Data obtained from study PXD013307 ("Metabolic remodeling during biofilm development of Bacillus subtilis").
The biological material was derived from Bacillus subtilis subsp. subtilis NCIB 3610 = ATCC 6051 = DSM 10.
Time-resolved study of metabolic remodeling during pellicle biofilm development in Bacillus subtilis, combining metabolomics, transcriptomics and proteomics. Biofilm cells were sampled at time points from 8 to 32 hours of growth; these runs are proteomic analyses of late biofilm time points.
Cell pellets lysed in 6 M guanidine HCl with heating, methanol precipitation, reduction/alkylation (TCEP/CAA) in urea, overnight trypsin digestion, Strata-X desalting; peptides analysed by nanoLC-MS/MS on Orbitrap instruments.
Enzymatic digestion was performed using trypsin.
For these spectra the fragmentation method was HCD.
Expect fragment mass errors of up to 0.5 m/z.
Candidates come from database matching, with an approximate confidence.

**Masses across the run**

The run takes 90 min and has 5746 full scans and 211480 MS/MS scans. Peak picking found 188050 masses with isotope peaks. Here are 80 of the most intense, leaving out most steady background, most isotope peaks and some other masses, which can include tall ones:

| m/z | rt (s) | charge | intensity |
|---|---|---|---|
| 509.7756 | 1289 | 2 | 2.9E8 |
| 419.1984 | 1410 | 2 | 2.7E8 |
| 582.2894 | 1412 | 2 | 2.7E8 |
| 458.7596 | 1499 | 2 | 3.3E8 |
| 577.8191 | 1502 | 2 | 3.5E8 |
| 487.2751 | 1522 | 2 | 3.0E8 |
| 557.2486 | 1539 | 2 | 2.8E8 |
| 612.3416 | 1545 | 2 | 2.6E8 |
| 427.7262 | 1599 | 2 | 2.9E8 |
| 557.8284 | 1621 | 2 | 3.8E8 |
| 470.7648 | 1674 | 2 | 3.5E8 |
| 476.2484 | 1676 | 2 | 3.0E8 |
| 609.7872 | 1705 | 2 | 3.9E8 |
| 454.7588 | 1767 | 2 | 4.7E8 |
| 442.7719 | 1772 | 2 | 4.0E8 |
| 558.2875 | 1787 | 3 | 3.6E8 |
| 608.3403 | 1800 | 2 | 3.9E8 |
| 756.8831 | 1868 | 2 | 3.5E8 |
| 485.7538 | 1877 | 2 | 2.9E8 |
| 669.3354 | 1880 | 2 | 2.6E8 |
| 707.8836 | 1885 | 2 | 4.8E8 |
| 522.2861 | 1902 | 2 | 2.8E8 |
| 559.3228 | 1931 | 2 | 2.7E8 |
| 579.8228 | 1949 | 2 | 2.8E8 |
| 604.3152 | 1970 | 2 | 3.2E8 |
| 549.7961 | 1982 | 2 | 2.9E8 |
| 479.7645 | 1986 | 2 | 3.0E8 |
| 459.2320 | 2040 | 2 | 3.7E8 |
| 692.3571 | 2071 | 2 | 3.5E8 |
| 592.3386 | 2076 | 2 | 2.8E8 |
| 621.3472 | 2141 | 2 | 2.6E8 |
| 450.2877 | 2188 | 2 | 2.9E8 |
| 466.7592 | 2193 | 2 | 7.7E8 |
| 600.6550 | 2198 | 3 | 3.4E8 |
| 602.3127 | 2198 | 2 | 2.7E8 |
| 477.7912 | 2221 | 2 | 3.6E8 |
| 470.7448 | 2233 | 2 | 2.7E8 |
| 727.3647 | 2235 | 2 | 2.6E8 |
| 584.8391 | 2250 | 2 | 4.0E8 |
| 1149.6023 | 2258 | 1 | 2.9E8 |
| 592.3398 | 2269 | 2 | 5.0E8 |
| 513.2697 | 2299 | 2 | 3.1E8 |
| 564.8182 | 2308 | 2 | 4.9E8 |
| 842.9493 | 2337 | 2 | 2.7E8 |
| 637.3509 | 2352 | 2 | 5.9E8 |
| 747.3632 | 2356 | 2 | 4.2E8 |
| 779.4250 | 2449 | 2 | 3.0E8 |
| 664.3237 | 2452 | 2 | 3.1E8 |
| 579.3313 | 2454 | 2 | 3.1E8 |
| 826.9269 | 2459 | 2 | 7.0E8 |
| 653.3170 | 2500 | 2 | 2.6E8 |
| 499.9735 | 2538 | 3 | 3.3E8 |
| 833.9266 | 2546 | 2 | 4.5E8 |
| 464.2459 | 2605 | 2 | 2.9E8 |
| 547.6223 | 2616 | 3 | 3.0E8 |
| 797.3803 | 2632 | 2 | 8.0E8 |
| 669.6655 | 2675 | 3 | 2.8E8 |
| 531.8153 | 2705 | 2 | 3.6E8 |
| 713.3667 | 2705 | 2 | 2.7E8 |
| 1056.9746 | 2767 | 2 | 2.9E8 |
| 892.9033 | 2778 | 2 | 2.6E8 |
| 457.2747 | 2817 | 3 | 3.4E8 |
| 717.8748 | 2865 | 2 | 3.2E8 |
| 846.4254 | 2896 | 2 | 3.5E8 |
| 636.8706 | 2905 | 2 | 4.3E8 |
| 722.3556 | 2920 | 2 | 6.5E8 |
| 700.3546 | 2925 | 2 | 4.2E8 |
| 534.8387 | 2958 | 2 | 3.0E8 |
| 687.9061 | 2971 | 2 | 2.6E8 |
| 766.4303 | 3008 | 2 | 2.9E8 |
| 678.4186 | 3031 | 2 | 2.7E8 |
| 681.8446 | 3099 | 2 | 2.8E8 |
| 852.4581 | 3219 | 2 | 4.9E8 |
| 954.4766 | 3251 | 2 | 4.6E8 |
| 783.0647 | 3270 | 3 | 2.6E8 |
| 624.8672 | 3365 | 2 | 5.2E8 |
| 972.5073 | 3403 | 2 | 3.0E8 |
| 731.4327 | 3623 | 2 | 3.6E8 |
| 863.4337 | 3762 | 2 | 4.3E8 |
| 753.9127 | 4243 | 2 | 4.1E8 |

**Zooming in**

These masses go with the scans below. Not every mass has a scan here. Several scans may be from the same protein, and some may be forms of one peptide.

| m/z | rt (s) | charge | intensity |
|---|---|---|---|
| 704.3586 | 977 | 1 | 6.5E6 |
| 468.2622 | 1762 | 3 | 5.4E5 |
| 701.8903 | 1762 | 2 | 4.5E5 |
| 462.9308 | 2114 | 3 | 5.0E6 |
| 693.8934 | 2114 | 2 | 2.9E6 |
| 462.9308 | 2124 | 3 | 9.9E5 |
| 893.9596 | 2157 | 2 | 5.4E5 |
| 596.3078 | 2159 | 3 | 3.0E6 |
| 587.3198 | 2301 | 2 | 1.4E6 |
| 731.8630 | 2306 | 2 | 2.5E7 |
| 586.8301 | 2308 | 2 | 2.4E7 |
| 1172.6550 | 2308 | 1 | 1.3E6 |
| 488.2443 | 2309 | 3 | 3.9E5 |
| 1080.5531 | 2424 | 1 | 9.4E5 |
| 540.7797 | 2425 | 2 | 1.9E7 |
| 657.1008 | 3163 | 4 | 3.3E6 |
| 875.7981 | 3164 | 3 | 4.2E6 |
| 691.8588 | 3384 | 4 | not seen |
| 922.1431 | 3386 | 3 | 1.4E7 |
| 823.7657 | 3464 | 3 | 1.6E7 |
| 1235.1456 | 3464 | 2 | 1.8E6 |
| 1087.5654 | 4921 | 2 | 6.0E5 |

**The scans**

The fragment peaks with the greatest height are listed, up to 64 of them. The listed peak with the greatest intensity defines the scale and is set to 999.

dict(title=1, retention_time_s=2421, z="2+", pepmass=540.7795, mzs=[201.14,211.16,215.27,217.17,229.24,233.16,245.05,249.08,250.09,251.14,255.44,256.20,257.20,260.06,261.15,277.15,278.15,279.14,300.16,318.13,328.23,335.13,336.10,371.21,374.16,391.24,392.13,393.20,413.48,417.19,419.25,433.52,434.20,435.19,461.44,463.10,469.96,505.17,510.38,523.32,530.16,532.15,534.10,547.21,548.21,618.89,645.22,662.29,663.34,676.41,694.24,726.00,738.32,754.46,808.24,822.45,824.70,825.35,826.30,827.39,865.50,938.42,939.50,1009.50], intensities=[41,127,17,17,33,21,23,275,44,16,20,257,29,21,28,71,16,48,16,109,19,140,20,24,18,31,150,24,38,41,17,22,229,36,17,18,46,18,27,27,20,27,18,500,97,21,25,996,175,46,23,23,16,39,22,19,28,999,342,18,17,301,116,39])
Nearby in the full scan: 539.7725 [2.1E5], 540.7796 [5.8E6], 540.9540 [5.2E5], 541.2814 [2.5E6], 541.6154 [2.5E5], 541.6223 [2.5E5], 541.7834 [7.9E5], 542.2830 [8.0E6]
First choice: AALYDLVC(+57.02)R - very strong
From: Dimodular nonribosomal peptide synthase (dhbF, P45745)
Peak identities: y2 335.13 | y3 434.20 | y4 547.21 | y5 662.29 | y6 825.35 | y7 938.42 | y8 1009.50 | b3 256.20 | b4 419.25 | y2-NH3 318.13 | y3-NH3 417.19 | y4-NH3 530.16 | y5-NH3 645.22 | a4 391.24 | y3 M+1 435.19 | y4 M+1 548.21 | y5 M+1 663.34 | y6 M+1 826.30 | y7 M+1 939.50

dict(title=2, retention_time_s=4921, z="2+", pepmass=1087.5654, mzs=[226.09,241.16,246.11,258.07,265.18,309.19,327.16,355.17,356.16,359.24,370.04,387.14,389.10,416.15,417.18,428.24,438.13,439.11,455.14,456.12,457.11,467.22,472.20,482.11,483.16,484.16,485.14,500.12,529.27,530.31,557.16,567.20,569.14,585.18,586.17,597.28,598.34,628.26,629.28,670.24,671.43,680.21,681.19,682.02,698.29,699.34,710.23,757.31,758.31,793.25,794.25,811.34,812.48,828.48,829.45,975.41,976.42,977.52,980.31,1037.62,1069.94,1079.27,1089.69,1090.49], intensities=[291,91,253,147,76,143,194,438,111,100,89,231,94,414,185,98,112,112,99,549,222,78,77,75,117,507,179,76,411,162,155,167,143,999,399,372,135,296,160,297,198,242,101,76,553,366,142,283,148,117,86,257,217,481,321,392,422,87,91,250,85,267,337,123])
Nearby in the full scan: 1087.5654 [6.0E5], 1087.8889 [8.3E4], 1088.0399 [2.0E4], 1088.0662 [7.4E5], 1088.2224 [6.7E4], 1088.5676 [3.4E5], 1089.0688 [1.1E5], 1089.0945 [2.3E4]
First choice: TPQEEILC(+57.02)DLFAEVLGLAR - very strong
From: Dimodular nonribosomal peptide synthase (dhbF, P45745)
Peak identities: y2 246.11 | y3 359.24 | y4 416.15 | y5 529.27 | y6 628.26 | y7 757.31 | y8 828.48 | y9 975.41 | b3 327.16 | b4 456.12 | b5 585.18 | b6 698.29 | b7 811.34 | b4-H2O 438.13 | b5-H2O 567.20 | b6-H2O 680.21 | b7-H2O 793.25 | a5 557.16 | a6 670.24 | b4 M+1 457.11 | y5 M+1 530.31 | b5 M+1 586.17 | y6 M+1 629.28 | y7 M+1 758.31 | y8 M+1 829.45

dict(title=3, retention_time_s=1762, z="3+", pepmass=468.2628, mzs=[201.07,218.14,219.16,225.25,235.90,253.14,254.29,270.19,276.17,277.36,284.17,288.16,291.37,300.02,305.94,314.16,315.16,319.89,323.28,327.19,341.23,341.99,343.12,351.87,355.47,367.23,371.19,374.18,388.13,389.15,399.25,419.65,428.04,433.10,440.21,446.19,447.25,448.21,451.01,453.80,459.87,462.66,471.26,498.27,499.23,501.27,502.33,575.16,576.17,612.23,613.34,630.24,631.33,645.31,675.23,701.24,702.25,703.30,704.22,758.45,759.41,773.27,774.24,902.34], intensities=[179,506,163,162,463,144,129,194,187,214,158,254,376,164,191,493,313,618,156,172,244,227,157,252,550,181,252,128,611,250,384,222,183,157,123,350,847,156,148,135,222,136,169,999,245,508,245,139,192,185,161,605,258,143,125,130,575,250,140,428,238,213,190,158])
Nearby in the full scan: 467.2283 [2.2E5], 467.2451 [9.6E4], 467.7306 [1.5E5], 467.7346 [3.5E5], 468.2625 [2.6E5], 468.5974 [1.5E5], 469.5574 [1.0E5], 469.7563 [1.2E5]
First choice: IREVM(+15.99)GAELGIAK - very strong
From: Dimodular nonribosomal peptide synthase (dhbF, P45745)
Peak identities: y2 218.14 | y4 388.13 | y5 501.27 | y6 630.24 | y7 701.24 | y8 758.45 | b2 270.19 | b3 399.25 | b4 498.27 | b5^2 323.28 | b6 702.25 | b6^2 351.87 | b7 773.27 | b8 902.34 | y2-NH3 201.07 | b2-NH3 253.14 | b5 or y12^2 645.31 | b4 M+1 499.23 | y6 M+1 631.33 | b6 M+1 703.30 | y8 M+1 759.41

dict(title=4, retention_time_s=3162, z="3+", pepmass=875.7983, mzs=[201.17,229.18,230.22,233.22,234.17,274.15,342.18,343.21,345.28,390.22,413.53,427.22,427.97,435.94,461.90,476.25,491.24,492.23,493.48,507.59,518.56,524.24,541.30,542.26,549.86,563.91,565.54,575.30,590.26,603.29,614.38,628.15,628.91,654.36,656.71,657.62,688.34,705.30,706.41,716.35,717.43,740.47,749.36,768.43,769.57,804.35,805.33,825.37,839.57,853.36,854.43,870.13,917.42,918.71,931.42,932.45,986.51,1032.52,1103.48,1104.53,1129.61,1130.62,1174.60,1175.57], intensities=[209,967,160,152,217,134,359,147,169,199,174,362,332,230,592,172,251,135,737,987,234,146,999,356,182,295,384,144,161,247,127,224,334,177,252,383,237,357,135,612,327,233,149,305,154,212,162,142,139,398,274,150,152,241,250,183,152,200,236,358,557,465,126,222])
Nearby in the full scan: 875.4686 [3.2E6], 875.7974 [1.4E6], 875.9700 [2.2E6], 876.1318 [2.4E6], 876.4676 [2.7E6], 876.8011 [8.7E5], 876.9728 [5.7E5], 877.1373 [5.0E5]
First choice: RLWFLHC(+57.02)LEGPSPTYNIPVAVR - very strong
From: Dimodular nonribosomal peptide synthase (dhbF, P45745)
Peak identities: y2 274.15 | y3 345.28 | y5 541.30 | y6 654.36 | y7 768.43 | y8 931.42 | y9 1032.52 | y10 1129.61 | y12^2 657.62 | b4 603.29 | b5 716.35 | b6 853.36 | b8^2 563.91 | b11^2 705.30 | b12^2 749.36 | b16^2 986.51 | y5-NH3 524.24 | a4 575.30 | a5 688.34 | b6^2 or y4-NH3 427.22 | b14^3 or y10^2 565.54 | y5 M+1 542.26 | b5 M+1 717.43 | y7 M+1 769.57 | b6 M+1 854.43 | y8 M+1 932.45 | y10 M+1 1130.62

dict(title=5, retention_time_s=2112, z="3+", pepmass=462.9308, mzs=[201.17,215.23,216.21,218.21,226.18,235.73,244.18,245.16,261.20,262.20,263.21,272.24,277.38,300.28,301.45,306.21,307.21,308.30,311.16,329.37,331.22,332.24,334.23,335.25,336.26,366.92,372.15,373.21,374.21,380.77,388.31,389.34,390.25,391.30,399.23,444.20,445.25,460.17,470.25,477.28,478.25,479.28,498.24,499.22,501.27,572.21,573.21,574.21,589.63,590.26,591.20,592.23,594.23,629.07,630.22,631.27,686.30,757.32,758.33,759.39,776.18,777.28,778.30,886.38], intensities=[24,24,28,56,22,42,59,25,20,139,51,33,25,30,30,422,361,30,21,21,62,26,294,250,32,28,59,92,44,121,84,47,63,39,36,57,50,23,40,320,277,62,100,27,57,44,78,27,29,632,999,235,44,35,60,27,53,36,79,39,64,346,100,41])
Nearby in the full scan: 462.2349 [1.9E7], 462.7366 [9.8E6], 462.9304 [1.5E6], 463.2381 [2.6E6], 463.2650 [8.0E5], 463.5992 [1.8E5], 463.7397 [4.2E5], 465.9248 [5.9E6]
Against scan 3, this peptide measures about 16.00 Da lighter. The peaks in common include scan 3's b3, b4, y2, y4, y5, y6 and y8. Moved by the same mass: scan 3's b6 to 686.30, b7 to 757.32, b8 to 886.38.
First choice: IREVMGAELGIAK - very strong
From: Dimodular nonribosomal peptide synthase (dhbF, P45745)
Peak identities: y2 218.21 | y3 331.22 | y4 388.31 | y5 501.27 | y6 630.22 | y8 758.33 | b3 399.23 | b4 498.24 | b6 686.30 | b7 757.32 | b8 886.38 | b4 M+1 499.22 | y6 M+1 631.27 | y8 M+1 759.39

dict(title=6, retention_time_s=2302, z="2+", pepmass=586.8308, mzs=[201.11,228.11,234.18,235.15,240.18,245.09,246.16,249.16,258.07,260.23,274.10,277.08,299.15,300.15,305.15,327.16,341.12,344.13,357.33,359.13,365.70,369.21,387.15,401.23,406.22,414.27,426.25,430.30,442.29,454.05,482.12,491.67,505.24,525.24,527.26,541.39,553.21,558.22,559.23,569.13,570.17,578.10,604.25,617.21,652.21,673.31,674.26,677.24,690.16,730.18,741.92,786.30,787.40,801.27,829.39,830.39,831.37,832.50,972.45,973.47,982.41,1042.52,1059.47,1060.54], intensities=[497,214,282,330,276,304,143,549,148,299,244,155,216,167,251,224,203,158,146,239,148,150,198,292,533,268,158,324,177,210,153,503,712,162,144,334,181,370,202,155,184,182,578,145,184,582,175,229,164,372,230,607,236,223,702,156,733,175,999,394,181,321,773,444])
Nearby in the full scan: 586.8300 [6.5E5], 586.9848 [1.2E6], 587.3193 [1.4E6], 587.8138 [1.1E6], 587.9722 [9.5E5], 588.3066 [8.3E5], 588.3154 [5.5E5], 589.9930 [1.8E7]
First choice: LSGELDQGLLK - very strong
From: Dimodular nonribosomal peptide synthase (dhbF, P45745)
Peak identities: y2 260.23 | y4 430.30 | y5 558.22 | y6 673.31 | y7 786.30 | y9 972.45 | y10 1059.47 | b2 201.11 | b3 258.07 | b4 387.15 | b3-H2O 240.18 | b4-H2O 369.21 | b5-H2O 482.12 | a4 359.13 | y6 M+1 674.26 | y7 M+1 787.40 | y9 M+1 973.47 | y10 M+1 1060.54

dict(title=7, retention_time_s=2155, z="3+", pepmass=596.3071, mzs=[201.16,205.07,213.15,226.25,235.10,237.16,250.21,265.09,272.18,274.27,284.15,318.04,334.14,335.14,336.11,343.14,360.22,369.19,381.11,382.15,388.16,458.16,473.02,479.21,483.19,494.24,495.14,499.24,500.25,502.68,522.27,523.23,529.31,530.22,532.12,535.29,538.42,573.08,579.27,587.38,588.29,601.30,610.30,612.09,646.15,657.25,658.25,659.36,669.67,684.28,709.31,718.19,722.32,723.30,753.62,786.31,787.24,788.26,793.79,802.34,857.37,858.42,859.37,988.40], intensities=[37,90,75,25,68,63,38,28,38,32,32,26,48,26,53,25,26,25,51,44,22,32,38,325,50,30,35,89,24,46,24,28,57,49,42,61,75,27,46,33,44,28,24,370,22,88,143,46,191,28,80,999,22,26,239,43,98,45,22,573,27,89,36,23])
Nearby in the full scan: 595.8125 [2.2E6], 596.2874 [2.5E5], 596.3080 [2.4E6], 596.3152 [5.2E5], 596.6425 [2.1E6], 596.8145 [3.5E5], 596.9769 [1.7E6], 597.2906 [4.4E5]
First choice: ALPAPDFSTSVSDRAPR - very strong
From: Dimodular nonribosomal peptide synthase (dhbF, P45745)
Peak identities: y2 272.18 | y3 343.14 | y4 499.24 | y9 988.40 | y10^2 538.42 | y11^2 612.09 | y12^2 669.67 | y13^2 718.19 | y13^3 479.21 | y14^2 753.62 | y15^2 802.34 | y16^2 858.42 | y13-NH3^2 or y13-H2O^2 709.31 | y4 M+1 500.25

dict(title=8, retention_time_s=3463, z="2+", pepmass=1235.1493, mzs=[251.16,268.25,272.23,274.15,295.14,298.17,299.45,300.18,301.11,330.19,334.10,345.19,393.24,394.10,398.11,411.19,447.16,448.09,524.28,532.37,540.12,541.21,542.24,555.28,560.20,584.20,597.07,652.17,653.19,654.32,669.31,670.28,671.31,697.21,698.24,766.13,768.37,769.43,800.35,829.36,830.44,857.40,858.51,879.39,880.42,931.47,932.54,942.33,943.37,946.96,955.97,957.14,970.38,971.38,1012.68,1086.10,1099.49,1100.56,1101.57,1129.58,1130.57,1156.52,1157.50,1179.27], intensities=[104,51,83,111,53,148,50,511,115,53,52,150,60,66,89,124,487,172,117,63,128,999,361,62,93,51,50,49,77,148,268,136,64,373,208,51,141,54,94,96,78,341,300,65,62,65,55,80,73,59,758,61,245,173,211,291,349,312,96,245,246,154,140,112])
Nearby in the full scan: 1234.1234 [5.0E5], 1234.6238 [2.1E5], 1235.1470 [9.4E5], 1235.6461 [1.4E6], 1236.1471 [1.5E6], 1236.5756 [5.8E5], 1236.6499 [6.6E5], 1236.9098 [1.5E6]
Against scan 4, the neutral mass is about 156.09 Da lighter. The peaks in common include that scan's y2, y3, y5, y6, y7, y8 and y10. Shifted by that mass: that scan's b4 to 447.16 (b3 here), b5 to 560.20 (b4 here), b6 to 697.21 (b5 here).
First choice: LWFLHC(+57.02)LEGPSPTYNIPVAVR - very strong
From: Dimodular nonribosomal peptide synthase (dhbF, P45745)
Peak identities: y2 274.15 | y3 345.19 | y5 541.21 | y6 654.32 | y7 768.37 | y8 931.47 | y10 1129.58 | b2 300.18 | b3 447.16 | b4 560.20 | b5 697.21 | b6 857.40 | b7 970.38 | b8 1099.49 | b9 1156.52 | y5-NH3 524.28 | a2 272.23 | a4 532.37 | a5 669.31 | a6 829.36 | y17^2 or b16-H2O^2 955.97 | b3 M+1 448.09 | y5 M+1 542.24 | b5 M+1 698.24 | y7 M+1 769.43 | b7 M+1 971.38 | b9 M+1 1157.50

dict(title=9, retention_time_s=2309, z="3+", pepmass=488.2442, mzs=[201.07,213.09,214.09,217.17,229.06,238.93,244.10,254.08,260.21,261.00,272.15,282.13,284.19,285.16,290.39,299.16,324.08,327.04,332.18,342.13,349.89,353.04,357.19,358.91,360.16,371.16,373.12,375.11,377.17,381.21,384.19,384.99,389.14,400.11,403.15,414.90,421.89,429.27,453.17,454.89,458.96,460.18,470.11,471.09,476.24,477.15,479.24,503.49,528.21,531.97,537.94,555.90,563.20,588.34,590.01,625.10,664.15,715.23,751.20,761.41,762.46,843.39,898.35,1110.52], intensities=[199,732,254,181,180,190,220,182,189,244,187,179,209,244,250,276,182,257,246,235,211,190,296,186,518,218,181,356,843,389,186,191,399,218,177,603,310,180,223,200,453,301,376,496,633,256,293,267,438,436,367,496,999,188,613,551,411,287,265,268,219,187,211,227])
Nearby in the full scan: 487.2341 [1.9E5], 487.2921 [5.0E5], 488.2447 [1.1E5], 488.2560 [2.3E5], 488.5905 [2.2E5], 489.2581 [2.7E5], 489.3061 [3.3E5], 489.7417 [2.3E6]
First choice: ALPAPDFSTSVSDR - very strong
From: Dimodular nonribosomal peptide synthase (dhbF, P45745)
Peak identities: y3 377.17 | y4 476.24 | y5 563.20 | y6 664.15 | y7 751.20 | y8 898.35 | y10 1110.52 | y10^2 555.90 | b3 282.13 | b4 353.04 | b8^2 400.11 | y2-H2O 272.15 | a3 254.08 | y4 M+1 477.15

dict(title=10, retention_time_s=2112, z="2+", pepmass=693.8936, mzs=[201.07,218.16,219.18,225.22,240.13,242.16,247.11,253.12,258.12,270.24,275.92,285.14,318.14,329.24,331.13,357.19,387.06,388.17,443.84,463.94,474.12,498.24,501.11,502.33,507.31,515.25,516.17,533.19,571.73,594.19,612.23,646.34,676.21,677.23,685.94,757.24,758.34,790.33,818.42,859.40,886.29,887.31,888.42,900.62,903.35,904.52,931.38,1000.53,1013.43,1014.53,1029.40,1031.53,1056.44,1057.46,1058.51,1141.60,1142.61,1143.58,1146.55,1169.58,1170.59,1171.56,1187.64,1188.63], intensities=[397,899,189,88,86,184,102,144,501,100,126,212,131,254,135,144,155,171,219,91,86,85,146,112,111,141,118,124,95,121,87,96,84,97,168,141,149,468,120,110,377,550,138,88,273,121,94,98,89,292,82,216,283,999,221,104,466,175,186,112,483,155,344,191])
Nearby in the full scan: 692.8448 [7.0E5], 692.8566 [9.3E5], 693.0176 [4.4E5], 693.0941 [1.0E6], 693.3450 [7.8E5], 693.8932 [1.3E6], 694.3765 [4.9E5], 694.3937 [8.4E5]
The same neutral mass as scan 5, at another charge and at about the same time. The peaks in common include scan 5's b4, b7, b8, y2, y3, y4, y5 and y8.
First choice: IREVMGAELGIAK - very strong
From: Dimodular nonribosomal peptide synthase (dhbF, P45745)
Peak identities: y2 218.16 | y3 331.13 | y4 388.17 | y5 501.11 | y8 758.34 | b2 270.24 | b4 498.24 | b7 757.24 | b8 886.29 | b10 1056.44 | b11 1169.58 | y2-NH3 201.07 | b2-NH3 253.12 | a2 242.16

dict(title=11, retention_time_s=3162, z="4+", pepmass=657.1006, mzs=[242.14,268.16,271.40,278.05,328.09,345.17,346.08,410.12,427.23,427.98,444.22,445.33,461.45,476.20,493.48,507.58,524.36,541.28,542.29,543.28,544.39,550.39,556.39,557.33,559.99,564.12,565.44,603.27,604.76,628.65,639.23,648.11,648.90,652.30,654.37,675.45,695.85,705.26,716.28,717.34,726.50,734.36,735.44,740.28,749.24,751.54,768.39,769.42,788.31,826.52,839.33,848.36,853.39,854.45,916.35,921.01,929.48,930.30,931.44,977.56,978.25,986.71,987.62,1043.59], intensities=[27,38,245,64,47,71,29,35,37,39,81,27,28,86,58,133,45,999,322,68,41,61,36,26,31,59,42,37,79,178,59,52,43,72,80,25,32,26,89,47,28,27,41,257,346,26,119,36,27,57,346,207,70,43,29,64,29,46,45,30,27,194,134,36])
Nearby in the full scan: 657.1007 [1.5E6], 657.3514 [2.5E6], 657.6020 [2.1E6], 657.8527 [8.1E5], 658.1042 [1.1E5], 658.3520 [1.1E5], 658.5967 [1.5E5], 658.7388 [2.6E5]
Same neutral mass as scan 4, in a different charge state and at about the same time. Shared peaks include that scan's b6, b11^2, b12^2, b16^2, y3, y5, y6 and y7.
First choice: RLWFLHC(+57.02)LEGPSPTYNIPVAVR - very strong
From: Dimodular nonribosomal peptide synthase (dhbF, P45745)
Peak identities: y3 345.17 | y4 444.22 | y5 541.28 | y5^2 271.40 | y6 654.37 | y7 768.39 | b4 603.27 | b5 716.28 | b6 853.39 | b9^2 628.65 | b11^2 705.26 | b12^2 749.24 | b14^2 848.36 | b15^2 929.48 | b16^2 986.71 | a2 242.14 | b12-NH3^2 or b12-H2O^2 740.28 | b14-H2O^2 or b14-NH3^2 839.33 | y4 M+1 445.33 | y5 M+1 542.29 | b5 M+1 717.34 | y7 M+1 769.42 | b6 M+1 854.45

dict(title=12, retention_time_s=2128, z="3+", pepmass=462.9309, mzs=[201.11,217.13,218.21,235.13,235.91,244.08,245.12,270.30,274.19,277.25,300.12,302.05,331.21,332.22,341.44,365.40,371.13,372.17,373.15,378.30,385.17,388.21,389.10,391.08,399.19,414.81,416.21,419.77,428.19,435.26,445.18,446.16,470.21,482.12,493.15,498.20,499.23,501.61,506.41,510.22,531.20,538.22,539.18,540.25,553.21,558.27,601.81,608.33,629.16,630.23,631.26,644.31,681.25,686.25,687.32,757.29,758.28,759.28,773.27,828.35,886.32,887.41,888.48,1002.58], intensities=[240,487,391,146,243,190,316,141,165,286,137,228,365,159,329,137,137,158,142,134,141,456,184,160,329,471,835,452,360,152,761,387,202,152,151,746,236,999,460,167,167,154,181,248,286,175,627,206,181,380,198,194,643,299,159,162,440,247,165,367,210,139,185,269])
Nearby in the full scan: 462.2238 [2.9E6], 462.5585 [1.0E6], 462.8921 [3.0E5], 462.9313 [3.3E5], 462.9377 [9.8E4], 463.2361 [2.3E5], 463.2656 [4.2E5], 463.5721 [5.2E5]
The same precursor as scan 5 and at about the same time. Recurring here: scan 5's b4, b6, b7, b8, y3, y4, y6 and y8.
First choice: IREVMGAELGIAK - very strong
From: Dimodular nonribosomal peptide synthase (dhbF, P45745)
Peak identities: y3 331.21 | y4 388.21 | y6 630.23 | y8 758.28 | y9^2 445.18 | b2 270.30 | b3 399.19 | b4 498.20 | b5 629.16 | b6 686.25 | b7 757.29 | b8 886.32 | y2-NH3 201.11 | b4 M+1 499.23 | y6 M+1 631.26 | b6 M+1 687.32 | y8 M+1 759.28 | b8 M+1 887.41

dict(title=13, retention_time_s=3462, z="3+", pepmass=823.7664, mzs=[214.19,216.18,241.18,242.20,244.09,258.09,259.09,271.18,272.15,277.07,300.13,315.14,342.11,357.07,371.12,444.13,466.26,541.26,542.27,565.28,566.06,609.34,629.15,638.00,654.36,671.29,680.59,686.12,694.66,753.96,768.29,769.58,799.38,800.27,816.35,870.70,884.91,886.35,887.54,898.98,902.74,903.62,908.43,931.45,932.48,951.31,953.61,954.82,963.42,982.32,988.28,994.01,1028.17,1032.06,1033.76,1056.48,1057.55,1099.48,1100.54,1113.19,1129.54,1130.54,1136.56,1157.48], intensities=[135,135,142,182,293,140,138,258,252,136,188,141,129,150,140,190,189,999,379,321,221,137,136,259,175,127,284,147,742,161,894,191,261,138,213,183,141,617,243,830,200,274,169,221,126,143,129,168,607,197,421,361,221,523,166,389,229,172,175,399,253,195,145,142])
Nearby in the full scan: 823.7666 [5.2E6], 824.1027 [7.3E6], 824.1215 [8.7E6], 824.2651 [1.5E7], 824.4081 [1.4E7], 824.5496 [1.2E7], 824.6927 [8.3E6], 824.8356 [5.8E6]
Same neutral mass as scan 8, in a different charge state and at about the same time. Shared peaks include that scan's b2, b8, y5, y6, y7, y8 and y10.
First choice: LWFLHC(+57.02)LEGPSPTYNIPVAVR - strong
From: Dimodular nonribosomal peptide synthase (dhbF, P45745)
Peak identities: y4 444.13 | y5 541.26 | y5^2 271.18 | y6 654.36 | y7 768.29 | y8 931.45 | y8^2 466.26 | y10 1129.54 | y10^2 565.28 | y13^2 686.12 | b2 300.13 | b8 1099.48 | b11^2 671.29 | b15^2 908.43 | y5 M+1 542.27 | y8 M+1 932.48 | y10 M+1 1130.54

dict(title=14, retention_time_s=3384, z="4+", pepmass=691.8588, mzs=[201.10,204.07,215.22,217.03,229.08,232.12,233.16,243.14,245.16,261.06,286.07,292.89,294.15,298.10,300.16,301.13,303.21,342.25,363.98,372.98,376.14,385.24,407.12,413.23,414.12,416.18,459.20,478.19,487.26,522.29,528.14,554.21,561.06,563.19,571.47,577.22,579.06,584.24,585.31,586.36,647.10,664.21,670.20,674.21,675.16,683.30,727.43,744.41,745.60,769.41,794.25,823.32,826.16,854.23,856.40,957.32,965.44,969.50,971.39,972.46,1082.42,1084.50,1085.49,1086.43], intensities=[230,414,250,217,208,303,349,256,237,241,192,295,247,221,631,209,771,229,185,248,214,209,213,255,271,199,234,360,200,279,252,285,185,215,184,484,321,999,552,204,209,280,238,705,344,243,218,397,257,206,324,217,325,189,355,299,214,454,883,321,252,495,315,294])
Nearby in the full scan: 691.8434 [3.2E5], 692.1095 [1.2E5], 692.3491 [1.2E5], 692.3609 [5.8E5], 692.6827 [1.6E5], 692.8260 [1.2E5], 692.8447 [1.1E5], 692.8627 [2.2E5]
First choice: LFDEPTVAGLAAHLDLAQSAC(+57.02)PALQR - strong
From: Dimodular nonribosomal peptide synthase (dhbF, P45745)
Peak identities: y2 303.21 | y3 416.18 | y5 584.24 | y6 744.41 | y6^2 372.98 | y15^2 826.16 | b2 261.06 | b3 376.14 | y6-NH3 727.43 | b2-H2O 243.14 | a2 233.16 | y4 or b4-H2O 487.26 | y21^2 or b21-H2O^2 1082.42

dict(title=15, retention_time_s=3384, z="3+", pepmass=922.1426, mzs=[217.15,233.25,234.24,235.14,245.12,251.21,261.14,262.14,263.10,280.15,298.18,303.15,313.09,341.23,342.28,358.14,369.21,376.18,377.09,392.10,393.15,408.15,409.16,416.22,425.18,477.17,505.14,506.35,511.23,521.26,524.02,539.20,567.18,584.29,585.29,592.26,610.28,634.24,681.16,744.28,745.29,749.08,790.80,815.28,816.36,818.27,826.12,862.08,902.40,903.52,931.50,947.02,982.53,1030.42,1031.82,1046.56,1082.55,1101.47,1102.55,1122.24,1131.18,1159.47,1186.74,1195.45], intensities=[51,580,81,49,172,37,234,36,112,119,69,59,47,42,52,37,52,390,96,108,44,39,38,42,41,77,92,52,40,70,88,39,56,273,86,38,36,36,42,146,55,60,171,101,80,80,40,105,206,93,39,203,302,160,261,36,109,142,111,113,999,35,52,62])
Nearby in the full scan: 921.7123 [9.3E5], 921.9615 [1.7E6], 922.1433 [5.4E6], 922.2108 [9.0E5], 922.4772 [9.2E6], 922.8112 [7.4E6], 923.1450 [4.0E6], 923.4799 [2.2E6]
The same neutral mass as scan 14, in a different charge state and at about the same time. Shared peaks include scan 14's b2, b3, y2, y3, y5 and y6.
First choice: LFDEPTVAGLAAHLDLAQSAC(+57.02)PALQR - very strong
From: Dimodular nonribosomal peptide synthase (dhbF, P45745)
Peak identities: y2 303.15 | y3 416.22 | y5 584.29 | y6 744.28 | y7 815.28 | y7^2 408.15 | y8 902.40 | y9 1030.42 | y10 1101.47 | y14^2 790.80 | y20^2 1031.82 | b2 261.14 | b3 376.18 | b4 505.14 | b3-H2O 358.14 | a2 233.25 | a4 477.17 | b3 M+1 377.09 | y5 M+1 585.29 | y6 M+1 745.29 | y8 M+1 903.52 | y10 M+1 1102.55

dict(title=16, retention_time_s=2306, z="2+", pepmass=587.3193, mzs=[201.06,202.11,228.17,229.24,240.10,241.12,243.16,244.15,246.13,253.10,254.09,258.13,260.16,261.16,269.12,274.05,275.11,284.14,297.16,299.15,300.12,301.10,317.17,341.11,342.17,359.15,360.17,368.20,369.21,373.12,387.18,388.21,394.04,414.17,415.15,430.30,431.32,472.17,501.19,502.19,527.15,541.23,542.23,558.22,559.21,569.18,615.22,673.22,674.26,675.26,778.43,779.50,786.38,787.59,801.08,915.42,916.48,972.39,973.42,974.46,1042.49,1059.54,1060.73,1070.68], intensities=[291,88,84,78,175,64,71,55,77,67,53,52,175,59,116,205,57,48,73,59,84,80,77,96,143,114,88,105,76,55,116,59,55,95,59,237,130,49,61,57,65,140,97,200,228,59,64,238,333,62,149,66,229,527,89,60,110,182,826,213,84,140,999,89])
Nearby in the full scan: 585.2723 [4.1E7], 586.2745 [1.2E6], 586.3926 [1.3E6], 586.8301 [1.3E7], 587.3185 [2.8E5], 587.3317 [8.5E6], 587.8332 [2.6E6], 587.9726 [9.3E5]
Against scan 6, the neutral mass is about 0.98 Da heavier. The peaks in common include scan 6's b2, b3, b4, y2 and y4.
First choice: LSGELDQ(+0.98)GLLK - moderate
From: Dimodular nonribosomal peptide synthase (dhbF, P45745), if the peptide is right
Peak identities: y2 260.16 | y3 373.12 | y4 430.30 | y5 559.21 | y6 674.26 | y7 787.59 | y8 916.48 | y9 973.42 | y10 1060.73 | b2 201.06 | b3 258.13 | b4 387.18 | b6 615.22 | y2-NH3 243.16 | y10-H2O 1042.49 | b3-H2O 240.10 | a4 359.15 | a5 472.17 | y6 M+1 675.26 | y9 M+1 974.46

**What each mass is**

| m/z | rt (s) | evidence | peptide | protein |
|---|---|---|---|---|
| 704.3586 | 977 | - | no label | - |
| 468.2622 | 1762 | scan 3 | IREVM(+15.99)GAELGIAK | dhbF |
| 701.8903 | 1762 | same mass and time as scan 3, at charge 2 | IREVM(+15.99)GAELGIAK | dhbF |
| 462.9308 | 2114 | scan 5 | IREVMGAELGIAK | dhbF |
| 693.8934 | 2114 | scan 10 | IREVMGAELGIAK | dhbF |
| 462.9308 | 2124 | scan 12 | IREVMGAELGIAK | dhbF |
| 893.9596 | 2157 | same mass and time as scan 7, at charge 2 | ALPAPDFSTSVSDRAPR | dhbF |
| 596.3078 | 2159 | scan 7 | ALPAPDFSTSVSDRAPR | dhbF |
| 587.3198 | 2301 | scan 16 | LSGELDQ(+0.98)GLLK (uncertain) | dhbF, if the peptide is right |
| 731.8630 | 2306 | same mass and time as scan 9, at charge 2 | ALPAPDFSTSVSDR | dhbF |
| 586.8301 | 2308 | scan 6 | LSGELDQGLLK | dhbF |
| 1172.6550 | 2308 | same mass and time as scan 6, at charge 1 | LSGELDQGLLK | dhbF |
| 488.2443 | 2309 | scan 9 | ALPAPDFSTSVSDR | dhbF |
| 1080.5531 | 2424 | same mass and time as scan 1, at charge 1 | AALYDLVC(+57.02)R | dhbF |
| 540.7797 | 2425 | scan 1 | AALYDLVC(+57.02)R | dhbF |
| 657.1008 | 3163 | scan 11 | RLWFLHC(+57.02)LEGPSPTYNIPVAVR | dhbF |
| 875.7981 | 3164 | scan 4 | RLWFLHC(+57.02)LEGPSPTYNIPVAVR | dhbF |
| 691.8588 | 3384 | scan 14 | LFDEPTVAGLAAHLDLAQSAC(+57.02)PALQR | dhbF |
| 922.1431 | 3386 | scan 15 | LFDEPTVAGLAAHLDLAQSAC(+57.02)PALQR | dhbF |
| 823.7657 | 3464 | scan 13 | LWFLHC(+57.02)LEGPSPTYNIPVAVR | dhbF |
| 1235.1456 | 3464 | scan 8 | LWFLHC(+57.02)LEGPSPTYNIPVAVR | dhbF |
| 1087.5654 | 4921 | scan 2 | TPQEEILC(+57.02)DLFAEVLGLAR | dhbF |

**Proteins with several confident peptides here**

- Scans 1, 2, 3, 4, 5, 6, 7, 8, 9, 10, 11, 12, 13, 14 and 15: 9 peptides of Dimodular nonribosomal peptide synthase (dhbF, P45745). These scans cover residues 947-982, 1006-1044 and 1059-1100 of its 2378 residues. Scan 16 may belong here too.